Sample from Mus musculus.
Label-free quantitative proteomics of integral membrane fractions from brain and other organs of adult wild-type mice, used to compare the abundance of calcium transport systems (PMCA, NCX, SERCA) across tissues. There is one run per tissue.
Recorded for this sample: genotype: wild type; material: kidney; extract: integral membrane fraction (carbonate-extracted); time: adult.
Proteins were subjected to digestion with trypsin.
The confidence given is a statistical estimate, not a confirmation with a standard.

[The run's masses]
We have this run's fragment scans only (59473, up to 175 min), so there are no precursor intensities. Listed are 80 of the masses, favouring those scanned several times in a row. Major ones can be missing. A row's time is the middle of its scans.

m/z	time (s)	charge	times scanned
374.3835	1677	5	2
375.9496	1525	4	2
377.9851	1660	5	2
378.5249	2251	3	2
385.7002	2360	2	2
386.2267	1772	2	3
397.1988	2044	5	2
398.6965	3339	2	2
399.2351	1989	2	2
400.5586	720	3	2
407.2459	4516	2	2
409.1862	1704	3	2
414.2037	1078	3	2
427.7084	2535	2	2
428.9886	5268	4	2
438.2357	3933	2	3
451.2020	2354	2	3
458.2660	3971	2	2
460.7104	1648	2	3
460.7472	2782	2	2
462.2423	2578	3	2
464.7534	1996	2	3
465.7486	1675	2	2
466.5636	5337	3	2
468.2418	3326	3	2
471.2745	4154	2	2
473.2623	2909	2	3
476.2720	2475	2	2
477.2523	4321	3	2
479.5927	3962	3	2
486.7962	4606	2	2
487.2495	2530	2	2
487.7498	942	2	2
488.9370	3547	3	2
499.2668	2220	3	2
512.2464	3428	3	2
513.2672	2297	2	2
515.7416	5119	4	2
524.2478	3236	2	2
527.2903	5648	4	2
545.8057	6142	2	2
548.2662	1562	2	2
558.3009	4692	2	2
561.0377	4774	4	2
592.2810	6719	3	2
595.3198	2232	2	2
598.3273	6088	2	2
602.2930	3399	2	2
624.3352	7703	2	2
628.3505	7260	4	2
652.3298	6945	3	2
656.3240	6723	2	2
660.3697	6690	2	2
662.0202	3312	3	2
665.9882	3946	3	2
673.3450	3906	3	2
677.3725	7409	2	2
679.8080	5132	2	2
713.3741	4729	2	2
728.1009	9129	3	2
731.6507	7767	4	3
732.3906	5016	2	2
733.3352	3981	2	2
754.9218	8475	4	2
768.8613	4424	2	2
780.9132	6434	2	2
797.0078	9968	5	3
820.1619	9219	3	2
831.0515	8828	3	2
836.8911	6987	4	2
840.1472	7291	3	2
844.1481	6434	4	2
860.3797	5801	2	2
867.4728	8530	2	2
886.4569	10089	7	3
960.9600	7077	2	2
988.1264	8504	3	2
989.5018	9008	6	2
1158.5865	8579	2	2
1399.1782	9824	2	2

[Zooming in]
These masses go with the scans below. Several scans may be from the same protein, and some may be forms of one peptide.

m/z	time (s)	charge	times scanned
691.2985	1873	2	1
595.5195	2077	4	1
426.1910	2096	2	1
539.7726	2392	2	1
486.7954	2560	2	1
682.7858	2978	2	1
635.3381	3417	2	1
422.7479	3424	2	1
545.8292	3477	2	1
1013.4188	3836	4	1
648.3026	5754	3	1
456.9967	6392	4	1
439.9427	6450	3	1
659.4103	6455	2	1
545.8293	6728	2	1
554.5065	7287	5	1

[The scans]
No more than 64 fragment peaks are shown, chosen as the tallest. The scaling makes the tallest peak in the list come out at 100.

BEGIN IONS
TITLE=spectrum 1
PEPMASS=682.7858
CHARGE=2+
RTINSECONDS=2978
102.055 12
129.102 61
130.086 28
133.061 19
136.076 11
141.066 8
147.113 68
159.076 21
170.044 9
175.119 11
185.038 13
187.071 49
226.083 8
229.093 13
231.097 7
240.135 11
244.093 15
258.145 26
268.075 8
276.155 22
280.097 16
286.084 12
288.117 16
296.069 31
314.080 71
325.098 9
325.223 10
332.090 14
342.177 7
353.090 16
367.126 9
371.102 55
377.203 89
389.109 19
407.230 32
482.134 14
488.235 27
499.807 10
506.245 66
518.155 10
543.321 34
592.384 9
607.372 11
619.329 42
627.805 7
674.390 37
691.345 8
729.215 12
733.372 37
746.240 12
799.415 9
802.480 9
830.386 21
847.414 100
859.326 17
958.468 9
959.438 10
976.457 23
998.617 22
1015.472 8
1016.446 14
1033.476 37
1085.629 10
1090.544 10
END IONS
Marked peaks:
ion	m/z
y1	147.113
y2	276.155
y3	377.203
y4	506.245
y5	619.329
y6	733.372
y7	847.414
y8	976.457
y9	1033.476
b3	332.090
b4	389.109
b5	518.155
b7	746.240
b8	859.326
y1-H2O	129.102
y1-NH3	130.086
y2-H2O	258.145
y4-H2O	488.235
y7-NH3	830.386
y8-NH3	959.438
y9-H2O	1015.472
y9-NH3	1016.446
b3-H2O	314.080
b4-H2O	371.102
b7-NH3	729.215
TG-H2O internal	141.066
TG internal	159.076
GE internal	187.071
EN-H2O internal	226.083
NN internal	229.093
ET internal	231.097
EN internal	244.093
TGE internal	288.117
NNL internal	342.177
immonium E	102.055
Sequence: C[Pyro-carbamidomethyl]STGENNLETEK (moderate, 70%)
Protein: Beta-1,3-galactosyl-O-glycosyl-glycoprotein beta-1,6-N-acetylglucosaminyltransferase (Gcnt1, Q09324), if the peptide is right

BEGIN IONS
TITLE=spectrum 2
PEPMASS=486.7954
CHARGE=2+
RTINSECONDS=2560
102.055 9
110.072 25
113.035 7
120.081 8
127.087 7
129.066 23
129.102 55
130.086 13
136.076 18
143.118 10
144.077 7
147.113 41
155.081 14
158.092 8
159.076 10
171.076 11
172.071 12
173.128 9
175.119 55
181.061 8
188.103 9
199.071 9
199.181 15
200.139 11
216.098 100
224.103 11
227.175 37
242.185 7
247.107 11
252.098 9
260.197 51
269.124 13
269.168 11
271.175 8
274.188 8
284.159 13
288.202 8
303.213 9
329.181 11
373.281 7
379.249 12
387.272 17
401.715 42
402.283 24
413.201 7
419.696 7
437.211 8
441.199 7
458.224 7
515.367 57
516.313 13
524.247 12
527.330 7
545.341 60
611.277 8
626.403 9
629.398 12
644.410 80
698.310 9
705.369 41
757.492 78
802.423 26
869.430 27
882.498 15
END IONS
Marked peaks:
ion	m/z
y1	147.113
y2	303.213
y3	402.283
y4	515.367
y5	644.410
y6	757.492
y6++	379.249
b2	216.098
b3	329.181
b4	458.224
y1-H2O	129.102
y1-NH3	130.086
y5-H2O	626.403
b2-NH3	199.071
b4-NH3	441.199
a2	188.103
immonium E	102.055
Sequence: TNLEIVRK (very high, 99%)
Protein: Beta-1,3-galactosyl-O-glycosyl-glycoprotein beta-1,6-N-acetylglucosaminyltransferase (Gcnt1, Q09324)
Likely interfering peptide: NGPC[Carbamidomethyl]GTVLR (2+, m/z 487.25): b2 172.071, y1 175.119, b3 269.124, y2 288.202, y3 387.272, y5 545.341, y6 705.369, y7 802.423

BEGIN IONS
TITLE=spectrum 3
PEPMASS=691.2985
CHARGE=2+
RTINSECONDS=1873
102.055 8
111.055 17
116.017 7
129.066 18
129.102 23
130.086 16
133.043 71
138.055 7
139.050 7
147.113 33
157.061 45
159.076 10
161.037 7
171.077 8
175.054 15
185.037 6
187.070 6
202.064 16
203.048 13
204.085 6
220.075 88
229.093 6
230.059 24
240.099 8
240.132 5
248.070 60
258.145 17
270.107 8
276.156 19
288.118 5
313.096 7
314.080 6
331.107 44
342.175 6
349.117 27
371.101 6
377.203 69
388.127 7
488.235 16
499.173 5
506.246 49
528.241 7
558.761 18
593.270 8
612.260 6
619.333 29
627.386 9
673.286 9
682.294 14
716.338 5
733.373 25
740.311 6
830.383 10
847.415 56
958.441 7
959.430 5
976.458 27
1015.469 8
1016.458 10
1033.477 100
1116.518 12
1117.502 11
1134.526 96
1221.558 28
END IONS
Marked peaks:
ion	m/z
y1	147.113
y2	276.156
y3	377.203
y4	506.246
y5	619.333
y6	733.373
y7	847.415
y8	976.458
y9	1033.477
y10	1134.526
y11	1221.558
b2	248.070
b3	349.117
y1-H2O	129.102
y1-NH3	130.086
y2-H2O	258.145
y4-H2O	488.235
y7-NH3	830.383
y8-H2O	958.441
y8-NH3	959.430
y9-H2O	1015.469
y9-NH3	1016.458
y10-H2O	1116.518
y10-NH3	1117.502
y10-H2O++	558.761
b2-H2O	230.059
b3-H2O	331.107
b4-H2O	388.127
a1	133.043
a2	220.075
prec-H2O++	682.294
TG internal	159.076
GE internal	187.070
NN internal	229.093
TGE-H2O internal	270.107
TGE internal	288.118
NNL internal	342.175
immonium E	102.055
Sequence: C[Carbamidomethyl]STGENNLETEK (very high, 99%)
Protein: Beta-1,3-galactosyl-O-glycosyl-glycoprotein beta-1,6-N-acetylglucosaminyltransferase (Gcnt1, Q09324)

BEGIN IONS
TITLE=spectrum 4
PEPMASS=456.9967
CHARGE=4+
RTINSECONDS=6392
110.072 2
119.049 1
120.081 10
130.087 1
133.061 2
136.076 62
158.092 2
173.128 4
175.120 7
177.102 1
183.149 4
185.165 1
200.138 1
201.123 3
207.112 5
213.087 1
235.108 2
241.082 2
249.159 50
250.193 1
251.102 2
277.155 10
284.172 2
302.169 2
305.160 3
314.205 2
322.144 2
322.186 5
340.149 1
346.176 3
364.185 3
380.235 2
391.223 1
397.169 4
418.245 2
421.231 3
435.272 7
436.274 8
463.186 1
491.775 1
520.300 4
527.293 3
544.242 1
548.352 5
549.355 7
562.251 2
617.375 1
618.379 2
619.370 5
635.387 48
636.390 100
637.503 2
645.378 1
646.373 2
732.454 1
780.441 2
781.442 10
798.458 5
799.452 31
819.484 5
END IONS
Marked peaks:
ion	m/z
y2	284.172
y3	421.231
y4	520.300
y5	619.370
y6	732.454
y7	819.484
y8++	491.775
y9++	527.293
b5	562.251
y1-NH3	130.087
b2-H2O	241.082
b3-H2O	340.149
b4-H2O	397.169
b5-H2O	544.242
YSI-H2O internal	346.176
YSI internal	364.185
immonium H	110.072
immonium F	120.081
immonium Y	136.076
Sequence: EEVGFPIAYSIVVHHK (very high, 99%)
Protein: Beta-1,3-galactosyl-O-glycosyl-glycoprotein beta-1,6-N-acetylglucosaminyltransferase (Gcnt1, Q09324)

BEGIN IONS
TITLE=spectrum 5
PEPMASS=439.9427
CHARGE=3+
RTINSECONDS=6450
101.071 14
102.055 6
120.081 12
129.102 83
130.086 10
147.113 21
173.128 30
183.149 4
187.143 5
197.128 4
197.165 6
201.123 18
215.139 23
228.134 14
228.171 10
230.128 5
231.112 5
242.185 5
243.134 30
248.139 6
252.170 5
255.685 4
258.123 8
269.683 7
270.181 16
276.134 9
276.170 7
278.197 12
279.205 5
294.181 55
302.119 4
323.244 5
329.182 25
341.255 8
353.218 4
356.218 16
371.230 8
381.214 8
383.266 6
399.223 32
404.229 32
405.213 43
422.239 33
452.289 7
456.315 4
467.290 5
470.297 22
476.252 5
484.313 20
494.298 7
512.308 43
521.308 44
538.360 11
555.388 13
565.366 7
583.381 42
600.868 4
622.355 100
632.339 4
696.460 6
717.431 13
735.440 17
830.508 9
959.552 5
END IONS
Marked peaks:
ion	m/z
y1	147.113
y2	294.181
y3	422.239
y4	521.308
y5	622.355
y6	735.440
b2	228.171
b3	341.255
b4	470.297
b5	583.381
b6	696.460
y1-H2O	129.102
y1-NH3	130.086
y2-H2O	276.170
y3-H2O	404.229
y3-NH3	405.213
y6-H2O	717.431
y7-H2O	830.508
y8-H2O	959.552
y10-H2O++	600.868
b3-H2O	323.244
b4-H2O	452.289
b5-H2O	565.366
a5	555.388
TV-CO internal	173.128
LT-CO internal	187.143
LT-H2O internal	197.128
TV internal	201.123
LT internal	215.139
VQ internal	228.134
KL internal	242.185
LE internal	243.134
QF-CO internal	248.139
QF internal	276.134
TVQ internal	329.182
KLE-H2O internal	353.218
LEI internal	356.218
KLE internal	371.230
TVQF internal	476.252
KLEI internal	484.313
immonium Q	101.071
immonium E	102.055
immonium F	120.081
Sequence: VKLEILTVQFK (very high, 99%)
Protein: Beta-1,3-galactosyl-O-glycosyl-glycoprotein beta-1,6-N-acetylglucosaminyltransferase (Gcnt1, Q09324)

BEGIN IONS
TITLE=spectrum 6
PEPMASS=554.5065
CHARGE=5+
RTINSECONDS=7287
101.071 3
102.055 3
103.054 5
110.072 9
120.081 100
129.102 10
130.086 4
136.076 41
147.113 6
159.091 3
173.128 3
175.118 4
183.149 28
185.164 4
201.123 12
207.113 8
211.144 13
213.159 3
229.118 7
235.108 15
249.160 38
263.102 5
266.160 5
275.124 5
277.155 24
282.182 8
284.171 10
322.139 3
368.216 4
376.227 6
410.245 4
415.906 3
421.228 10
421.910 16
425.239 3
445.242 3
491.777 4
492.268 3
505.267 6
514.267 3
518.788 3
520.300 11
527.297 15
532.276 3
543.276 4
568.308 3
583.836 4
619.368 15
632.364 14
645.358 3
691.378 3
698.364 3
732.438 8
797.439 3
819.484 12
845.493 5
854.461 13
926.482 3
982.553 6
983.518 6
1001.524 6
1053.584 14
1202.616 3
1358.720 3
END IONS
Against scan 4, this peptide measures about 943.54 Da heavier. Recurring here: scan 4's y2, y3, y4, y5, y7, y8++ and y9++.
Marked peaks:
ion	m/z
y1	147.113
y2	284.171
y3	421.228
y4	520.300
y5	619.368
y7	819.484
y7++	410.245
y8	982.553
y8++	491.777
y9	1053.584
y9++	527.297
y10++	583.836
y11++	632.364
y11+++	421.910
b2	277.155
b3	376.227
b4	505.267
b10	1202.616
b12	1358.720
y1-H2O	129.102
y1-NH3	130.086
y2-H2O	266.160
y9-NH3++	518.788
a2	249.160
SI-CO internal	173.128
PL-CO internal	183.149
IV-CO internal	185.164
SI internal	201.123
AY-CO internal	207.113
PL internal	211.144
IV internal	213.159
VE internal	229.118
AY internal	235.108
HH internal	275.124
PIA internal	282.182
AYS internal	322.139
PIAY internal	445.242
PIAYS internal	532.276
PIAYSI internal	645.358
immonium E	102.055
immonium H	110.072
immonium F	120.081
immonium Y	136.076
Sequence: YIVEPLTKEEVGFPIAYSIVVHHK (very high, 99%)
Protein: Beta-1,3-galactosyl-O-glycosyl-glycoprotein beta-1,6-N-acetylglucosaminyltransferase (Gcnt1, Q09324)

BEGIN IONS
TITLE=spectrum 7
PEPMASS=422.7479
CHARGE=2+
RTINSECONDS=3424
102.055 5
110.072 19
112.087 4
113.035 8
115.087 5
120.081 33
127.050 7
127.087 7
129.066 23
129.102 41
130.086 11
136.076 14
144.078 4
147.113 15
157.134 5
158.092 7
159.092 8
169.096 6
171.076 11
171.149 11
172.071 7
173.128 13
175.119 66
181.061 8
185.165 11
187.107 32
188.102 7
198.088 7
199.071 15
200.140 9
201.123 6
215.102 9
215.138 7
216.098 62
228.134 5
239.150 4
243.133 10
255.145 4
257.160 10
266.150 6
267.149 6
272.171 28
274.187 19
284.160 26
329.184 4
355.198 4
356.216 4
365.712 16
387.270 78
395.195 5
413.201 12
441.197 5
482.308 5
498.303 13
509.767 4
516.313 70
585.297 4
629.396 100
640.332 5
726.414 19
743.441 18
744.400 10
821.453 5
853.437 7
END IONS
Compared with scan 2, this peptide measures about 128.09 Da lighter. Shared peaks include that scan's b2 and b3. Moved by the same mass: scan 2's y2 to 175.119 (y1 here), y3 to 274.187 (y2 here), y4 to 387.270 (y3 here), y5 to 516.313 (y4 here), y6 to 629.396 (y5 here).
Marked peaks:
ion	m/z
y1	175.119
y2	274.187
y3	387.270
y4	516.313
y5	629.396
y6	743.441
b2	216.098
b3	329.184
y1-NH3	158.092
y2-NH3	257.160
y4-H2O	498.303
y6-NH3	726.414
b2-H2O	198.088
b2-NH3	199.071
b4-NH3	441.197
a2	188.102
NL-CO internal	200.140
LE-CO internal	215.138
NL internal	228.134
LE internal	243.133
LEI internal	356.216
immonium E	102.055
immonium R-NH3	112.087
Sequence: TNLEIVR (very high, 99%)
Protein: Beta-1,3-galactosyl-O-glycosyl-glycoprotein beta-1,6-N-acetylglucosaminyltransferase (Gcnt1, Q09324)

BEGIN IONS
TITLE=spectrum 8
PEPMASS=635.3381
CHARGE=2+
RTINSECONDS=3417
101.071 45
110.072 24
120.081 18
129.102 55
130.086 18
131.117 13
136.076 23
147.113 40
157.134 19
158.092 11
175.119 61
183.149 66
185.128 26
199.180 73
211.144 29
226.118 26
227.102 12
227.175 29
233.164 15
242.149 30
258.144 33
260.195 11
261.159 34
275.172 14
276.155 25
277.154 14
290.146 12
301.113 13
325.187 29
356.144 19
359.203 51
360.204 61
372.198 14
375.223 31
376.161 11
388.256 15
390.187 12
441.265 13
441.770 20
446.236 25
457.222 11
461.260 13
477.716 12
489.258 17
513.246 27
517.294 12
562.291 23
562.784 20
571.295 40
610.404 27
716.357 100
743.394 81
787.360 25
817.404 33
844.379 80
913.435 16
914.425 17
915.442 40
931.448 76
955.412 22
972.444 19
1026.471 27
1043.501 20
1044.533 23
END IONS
Marked peaks:
ion	m/z
y1	147.113
y2	275.172
y3	388.256
y4	517.294
y6	743.394
y6++	372.198
y8	915.442
y9	1043.501
b2	227.175
y1-H2O	129.102
y1-NH3	130.086
y2-NH3	258.144
y9-NH3	1026.471
y9-H2O++	513.246
a2	199.180
QGD internal	301.113
PEE internal	356.144
immonium Q	101.071
Sequence: ILQGDPEEIQK (very high, 99%)
Protein: Beta-1,3-galactosyl-O-glycosyl-glycoprotein beta-1,6-N-acetylglucosaminyltransferase (Gcnt1, Q09324)
Likely interfering peptide: GAPLNTPVTEDR (2+, m/z 635.33): y1 175.119, b3 226.118, y2 290.146, y6 716.357, y7 817.404, y8 931.448, y9 1044.533

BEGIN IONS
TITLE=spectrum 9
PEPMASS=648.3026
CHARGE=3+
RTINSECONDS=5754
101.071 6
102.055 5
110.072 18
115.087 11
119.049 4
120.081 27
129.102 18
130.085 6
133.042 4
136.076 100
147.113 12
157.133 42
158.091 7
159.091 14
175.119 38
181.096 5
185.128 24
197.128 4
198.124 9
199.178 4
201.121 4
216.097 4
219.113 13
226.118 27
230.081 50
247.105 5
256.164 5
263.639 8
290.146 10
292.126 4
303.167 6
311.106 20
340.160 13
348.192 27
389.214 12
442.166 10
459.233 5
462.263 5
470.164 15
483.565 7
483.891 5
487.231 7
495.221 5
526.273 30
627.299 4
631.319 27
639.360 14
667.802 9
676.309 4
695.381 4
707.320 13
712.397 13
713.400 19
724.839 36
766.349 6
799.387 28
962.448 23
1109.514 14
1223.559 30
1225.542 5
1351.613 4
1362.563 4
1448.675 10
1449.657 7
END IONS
Marked peaks:
ion	m/z
y1	175.119
y2	290.146
y3	389.214
y4	526.273
y4++	263.639
y5	639.360
y6	799.387
y7	962.448
y8	1109.514
y9	1223.559
y10	1351.613
y10++	676.309
y11	1448.675
y11++	724.839
b2	185.128
b3	348.192
b4	495.221
y1-NH3	158.091
y10-NH3++	667.802
a2	157.133
PQ-CO internal	198.124
PQ internal	226.118
YM[Oxidation] internal	311.106
PQN internal	340.160
PQNF internal	487.231
immonium Q	101.071
immonium H	110.072
immonium F	120.081
immonium C(cam)	133.042
immonium Y	136.076
Sequence: AIYM[Oxidation]PQNFYC[Carbamidomethyl]IHVDR (very high, 99%)
Protein: Beta-1,3-galactosyl-O-glycosyl-glycoprotein beta-1,6-N-acetylglucosaminyltransferase (Gcnt1, Q09324)

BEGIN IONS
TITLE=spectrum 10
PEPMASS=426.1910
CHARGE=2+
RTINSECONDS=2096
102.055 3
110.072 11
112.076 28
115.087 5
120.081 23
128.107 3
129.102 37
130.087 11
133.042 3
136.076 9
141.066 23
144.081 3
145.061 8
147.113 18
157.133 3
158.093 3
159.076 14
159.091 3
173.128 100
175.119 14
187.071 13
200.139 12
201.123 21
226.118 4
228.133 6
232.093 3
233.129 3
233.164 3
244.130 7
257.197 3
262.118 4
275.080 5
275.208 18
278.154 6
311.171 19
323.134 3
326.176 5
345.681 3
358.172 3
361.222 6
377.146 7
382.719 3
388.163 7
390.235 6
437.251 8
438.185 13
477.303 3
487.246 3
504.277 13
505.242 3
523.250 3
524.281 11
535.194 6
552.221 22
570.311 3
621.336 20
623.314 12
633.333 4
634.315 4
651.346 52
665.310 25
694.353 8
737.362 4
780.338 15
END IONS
Marked peaks:
ion	m/z
y1	147.113
y2	278.154
y3	438.185
y4	552.221
y5	665.310
y6	780.338
b2	187.071
y1-H2O	129.102
y1-NH3	130.087
y4-NH3	535.194
a2	159.076
immonium C(cam)	133.042
Sequence: ADLNC[Carbamidomethyl]MK (very high, 99%)
Protein: Beta-1,3-galactosyl-O-glycosyl-glycoprotein beta-1,6-N-acetylglucosaminyltransferase (Gcnt1, Q09324)

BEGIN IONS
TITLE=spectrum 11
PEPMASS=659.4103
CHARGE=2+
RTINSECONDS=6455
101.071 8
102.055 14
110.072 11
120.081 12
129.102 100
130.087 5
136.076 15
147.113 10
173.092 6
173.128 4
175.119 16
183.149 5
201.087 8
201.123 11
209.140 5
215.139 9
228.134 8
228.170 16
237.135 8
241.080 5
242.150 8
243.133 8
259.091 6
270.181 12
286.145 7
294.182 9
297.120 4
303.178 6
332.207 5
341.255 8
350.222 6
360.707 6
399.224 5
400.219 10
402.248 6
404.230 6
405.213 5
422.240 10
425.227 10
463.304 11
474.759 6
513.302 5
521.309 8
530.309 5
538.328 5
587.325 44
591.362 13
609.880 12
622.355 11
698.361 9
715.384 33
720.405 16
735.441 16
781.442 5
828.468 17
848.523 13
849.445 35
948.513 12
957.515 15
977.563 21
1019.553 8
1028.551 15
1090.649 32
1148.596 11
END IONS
The same neutral mass as scan 5, in a different charge state and at about the same time. The peaks in common include that scan's b2, b3, y1, y2, y3, y4, y5 and y6.
Marked peaks:
ion	m/z
y1	147.113
y2	294.182
y3	422.240
y4	521.309
y5	622.355
y6	735.441
y7	848.523
y8	977.563
y9	1090.649
y10++	609.880
b2	228.170
b3	341.255
y1-H2O	129.102
y1-NH3	130.087
y3-H2O	404.230
y3-NH3	405.213
immonium Q	101.071
immonium E	102.055
immonium F	120.081
Sequence: VKLEILTVQFK (very high, 99%)
Protein: Beta-1,3-galactosyl-O-glycosyl-glycoprotein beta-1,6-N-acetylglucosaminyltransferase (Gcnt1, Q09324)
Likely interfering peptide: HVLLQEEVAELQGQVQR (3+, m/z 659.36): y1 175.119, b2 237.135, y2 303.178, b3 350.222, y3 402.248, b4 463.304, y5 587.325, b5 591.362, y6 715.384, b6 720.405, y7 828.468, b7 849.445, b8 948.513, y8 957.515, b9 1019.553, y9 1028.551, b10 1148.596

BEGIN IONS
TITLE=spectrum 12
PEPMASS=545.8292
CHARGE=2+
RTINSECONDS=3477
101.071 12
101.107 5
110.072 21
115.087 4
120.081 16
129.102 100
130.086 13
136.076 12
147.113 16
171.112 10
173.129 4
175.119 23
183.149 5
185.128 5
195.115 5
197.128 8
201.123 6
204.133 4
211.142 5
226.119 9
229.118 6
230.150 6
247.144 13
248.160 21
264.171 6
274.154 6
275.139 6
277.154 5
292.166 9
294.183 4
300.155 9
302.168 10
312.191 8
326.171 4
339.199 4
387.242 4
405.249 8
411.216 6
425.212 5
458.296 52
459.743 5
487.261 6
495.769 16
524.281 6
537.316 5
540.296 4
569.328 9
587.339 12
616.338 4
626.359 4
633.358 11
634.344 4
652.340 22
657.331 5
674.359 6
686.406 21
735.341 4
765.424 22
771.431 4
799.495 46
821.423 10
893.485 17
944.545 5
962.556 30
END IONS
Marked peaks:
ion	m/z
y1	147.113
y2	248.160
y4	458.296
y5	587.339
y6	686.406
y7	799.495
y8	962.556
b2	292.166
b3	405.249
b5	633.358
b8	944.545
y1-H2O	129.102
y1-NH3	130.086
y2-H2O	230.150
y5-H2O	569.328
b2-H2O	274.154
b2-NH3	275.139
b3-H2O	387.242
b5-NH3	616.338
a1	101.107
a2	264.171
prec-NH3++	537.316
PL-CO internal	183.149
VE-CO internal	201.123
PL internal	211.142
VE internal	229.118
YI internal	277.154
PLT-H2O internal	294.183
PLT internal	312.191
VEP internal	326.171
immonium Y	136.076
Sequence: KYIVEPLTK (very high, 99%)
Protein: Beta-1,3-galactosyl-O-glycosyl-glycoprotein beta-1,6-N-acetylglucosaminyltransferase (Gcnt1, Q09324)
Likely interfering peptide: TPQIQVYSR (2+, m/z 546.30): y1 175.119, y3 425.212, y4 524.281, y5 652.340, y6 765.424, y7 893.485

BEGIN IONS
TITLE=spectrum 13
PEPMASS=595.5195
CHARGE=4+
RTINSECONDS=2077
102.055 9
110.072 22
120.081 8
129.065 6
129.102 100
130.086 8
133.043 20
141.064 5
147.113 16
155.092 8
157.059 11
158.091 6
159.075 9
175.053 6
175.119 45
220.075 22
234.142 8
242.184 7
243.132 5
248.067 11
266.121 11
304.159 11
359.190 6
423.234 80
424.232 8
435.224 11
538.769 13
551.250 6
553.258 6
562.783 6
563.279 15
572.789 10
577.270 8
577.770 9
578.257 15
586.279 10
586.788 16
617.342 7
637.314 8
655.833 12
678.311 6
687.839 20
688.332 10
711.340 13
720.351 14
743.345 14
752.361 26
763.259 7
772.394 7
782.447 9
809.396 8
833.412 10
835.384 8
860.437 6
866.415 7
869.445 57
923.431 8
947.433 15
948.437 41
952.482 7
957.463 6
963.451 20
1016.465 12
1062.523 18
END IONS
Marked peaks:
ion	m/z
y1	175.119
y2	304.159
y6	772.394
y7	869.445
y7++	435.224
y8	1016.465
y9++	572.789
y10++	637.314
y11++	687.839
y12++	752.361
y18+++	711.340
b2	248.067
b7	763.259
y1-NH3	158.091
y8-CH4SO	952.482
y11-CH4SO++	655.833
y12-H2O++	743.345
a1	133.043
a2	220.075
TEK internal	359.190
immonium E	102.055
Sequence: C[Carbamidomethyl]STGENNLETEKM[Oxidation]PPNKEER (very high, 99%)
Protein: Beta-1,3-galactosyl-O-glycosyl-glycoprotein beta-1,6-N-acetylglucosaminyltransferase (Gcnt1, Q09324)

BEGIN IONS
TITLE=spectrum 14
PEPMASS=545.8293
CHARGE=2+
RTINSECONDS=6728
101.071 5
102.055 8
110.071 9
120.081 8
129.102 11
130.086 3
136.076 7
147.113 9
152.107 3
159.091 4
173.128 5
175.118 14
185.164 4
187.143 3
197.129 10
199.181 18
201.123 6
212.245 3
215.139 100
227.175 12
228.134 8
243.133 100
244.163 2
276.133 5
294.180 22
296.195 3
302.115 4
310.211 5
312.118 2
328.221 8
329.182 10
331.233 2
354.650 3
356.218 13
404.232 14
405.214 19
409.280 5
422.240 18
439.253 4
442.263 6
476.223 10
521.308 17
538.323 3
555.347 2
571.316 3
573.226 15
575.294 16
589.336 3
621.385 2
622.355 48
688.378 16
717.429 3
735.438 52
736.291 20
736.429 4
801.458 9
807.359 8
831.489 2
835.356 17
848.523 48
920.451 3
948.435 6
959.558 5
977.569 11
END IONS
Compared with scan 11, the neutral mass is about 227.16 Da lighter. The peaks in common include scan 11's y1, y2, y3, y4, y5, y6, y7 and y8.
Marked peaks:
ion	m/z
y1	147.113
y2	294.180
y3	422.240
y4	521.308
y5	622.355
y6	735.438
y7	848.523
y8	977.569
b2	243.133
b3	356.218
y1-H2O	129.102
y1-NH3	130.086
y3-H2O	404.232
y3-NH3	405.214
y6-H2O	717.429
y7-NH3	831.489
y8-H2O	959.558
a2	215.139
a3	328.221
TV-CO internal	173.128
IL-CO internal	199.181
TV internal	201.123
IL internal	227.175
VQ internal	228.134
QF internal	276.133
TVQ internal	329.182
LTVQ internal	442.263
immonium Q	101.071
immonium E	102.055
immonium F	120.081
Sequence: LEILTVQFK (very high, 99%)
Protein: Beta-1,3-galactosyl-O-glycosyl-glycoprotein beta-1,6-N-acetylglucosaminyltransferase (Gcnt1, Q09324)

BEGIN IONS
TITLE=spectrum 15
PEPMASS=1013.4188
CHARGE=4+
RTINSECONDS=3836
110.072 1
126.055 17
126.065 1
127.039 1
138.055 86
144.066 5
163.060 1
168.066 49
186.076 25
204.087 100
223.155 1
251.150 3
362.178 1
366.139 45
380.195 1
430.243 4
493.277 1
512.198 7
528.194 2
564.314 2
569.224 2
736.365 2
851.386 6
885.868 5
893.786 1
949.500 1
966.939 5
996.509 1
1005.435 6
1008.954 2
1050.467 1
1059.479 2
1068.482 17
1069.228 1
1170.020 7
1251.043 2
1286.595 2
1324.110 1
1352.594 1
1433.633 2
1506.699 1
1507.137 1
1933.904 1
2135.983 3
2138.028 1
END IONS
Marked peaks:
ion	m/z
b2	251.150
b3	380.195
b4	493.277
b5	564.314
b7	736.365
b8	851.386
b3-H2O	362.178
a2	223.155
HexNAc fragment oxonium	138.055
HexNAc fragment oxonium	144.066
HexNAc-2H2O oxonium	168.066
HexNAc-H2O oxonium	186.076
HexNAc oxonium	204.087
HexHexNAc oxonium	366.139
HexHexNAcFuc oxonium	512.198
Hex2HexNAc oxonium	528.194
Y0++	966.939
Y1++	1068.482
Y2++	1170.020
Y3++	1251.043
immonium H	110.072
Sequence: HLELAGDDPYSNVNC[Carbamidomethyl]TK with an N-glycan of about 2118 Da, composition not settled (high, 90%)
Protein: Beta-1,3-galactosyl-O-glycosyl-glycoprotein beta-1,6-N-acetylglucosaminyltransferase (Gcnt1, Q09324)

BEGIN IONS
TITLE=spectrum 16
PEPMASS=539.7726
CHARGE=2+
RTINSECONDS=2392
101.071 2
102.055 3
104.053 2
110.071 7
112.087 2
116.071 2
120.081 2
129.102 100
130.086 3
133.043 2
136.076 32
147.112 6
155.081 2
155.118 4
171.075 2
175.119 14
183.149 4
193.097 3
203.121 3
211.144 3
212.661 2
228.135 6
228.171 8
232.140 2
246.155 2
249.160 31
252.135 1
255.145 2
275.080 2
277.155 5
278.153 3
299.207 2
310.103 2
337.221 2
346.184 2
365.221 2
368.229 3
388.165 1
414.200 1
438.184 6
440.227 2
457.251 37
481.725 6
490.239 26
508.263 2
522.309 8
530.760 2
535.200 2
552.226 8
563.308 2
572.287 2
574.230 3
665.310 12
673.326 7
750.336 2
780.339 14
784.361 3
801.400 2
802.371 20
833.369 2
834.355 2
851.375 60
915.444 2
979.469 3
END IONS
Compared with scan 10, the neutral mass is about 227.16 Da heavier. Recurring here: scan 10's y1, y2, y3, y4, y5 and y6.
Marked peaks:
ion	m/z
y1	147.112
y2	278.153
y3	438.184
y4	552.226
y5	665.310
y6	780.339
y7	851.375
y8	979.469
y8++	490.239
b2	228.171
b3	299.207
y1-H2O	129.102
y1-NH3	130.086
y4-NH3	535.200
y7-H2O	833.369
y7-NH3	834.355
y8-NH3++	481.725
b2-NH3	211.144
b7-NH3	784.361
LNC[Carbamidomethyl] internal	388.165
ADLN internal	414.200
immonium M	104.053
immonium C(cam)	133.043
Sequence: VKADLNC[Carbamidomethyl]MK (very high, 99%)
Protein: Beta-1,3-galactosyl-O-glycosyl-glycoprotein beta-1,6-N-acetylglucosaminyltransferase (Gcnt1, Q09324)

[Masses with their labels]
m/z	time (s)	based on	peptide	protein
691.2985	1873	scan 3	C[Carbamidomethyl]STGENNLETEK	Gcnt1
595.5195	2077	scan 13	C[Carbamidomethyl]STGENNLETEKM[Oxidation]PPNKEER	Gcnt1
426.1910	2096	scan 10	ADLNC[Carbamidomethyl]MK	Gcnt1
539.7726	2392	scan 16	VKADLNC[Carbamidomethyl]MK	Gcnt1
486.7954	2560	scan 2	TNLEIVRK	Gcnt1
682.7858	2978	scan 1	C[Pyro-carbamidomethyl]STGENNLETEK (uncertain)	Gcnt1, if the peptide is right
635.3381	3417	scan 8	ILQGDPEEIQK	Gcnt1
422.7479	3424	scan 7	TNLEIVR	Gcnt1
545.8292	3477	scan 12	KYIVEPLTK	Gcnt1
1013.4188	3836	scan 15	HLELAGDDPYSNVNC[Carbamidomethyl]TK, glycosylated (about 2118 Da of glycan, composition uncertain)	Gcnt1
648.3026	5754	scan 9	AIYM[Oxidation]PQNFYC[Carbamidomethyl]IHVDR	Gcnt1
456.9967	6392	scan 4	EEVGFPIAYSIVVHHK	Gcnt1
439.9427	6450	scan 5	VKLEILTVQFK	Gcnt1
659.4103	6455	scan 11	VKLEILTVQFK	Gcnt1
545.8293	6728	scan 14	LEILTVQFK	Gcnt1
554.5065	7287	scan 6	YIVEPLTKEEVGFPIAYSIVVHHK	Gcnt1

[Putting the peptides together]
- Scans 2, 3, 4, 5, 6, 7, 8, 9, 10, 11, 12, 13, 14, 15 and 16: 14 peptides of Beta-1,3-galactosyl-O-glycosyl-glycoprotein beta-1,6-N-acetylglucosaminyltransferase (Gcnt1, Q09324). These scans cover residues 45-83, 108-132, 142-156, 193-201, 225-232 and 235-254 of its 428 residues. Scan 1 may belong here too.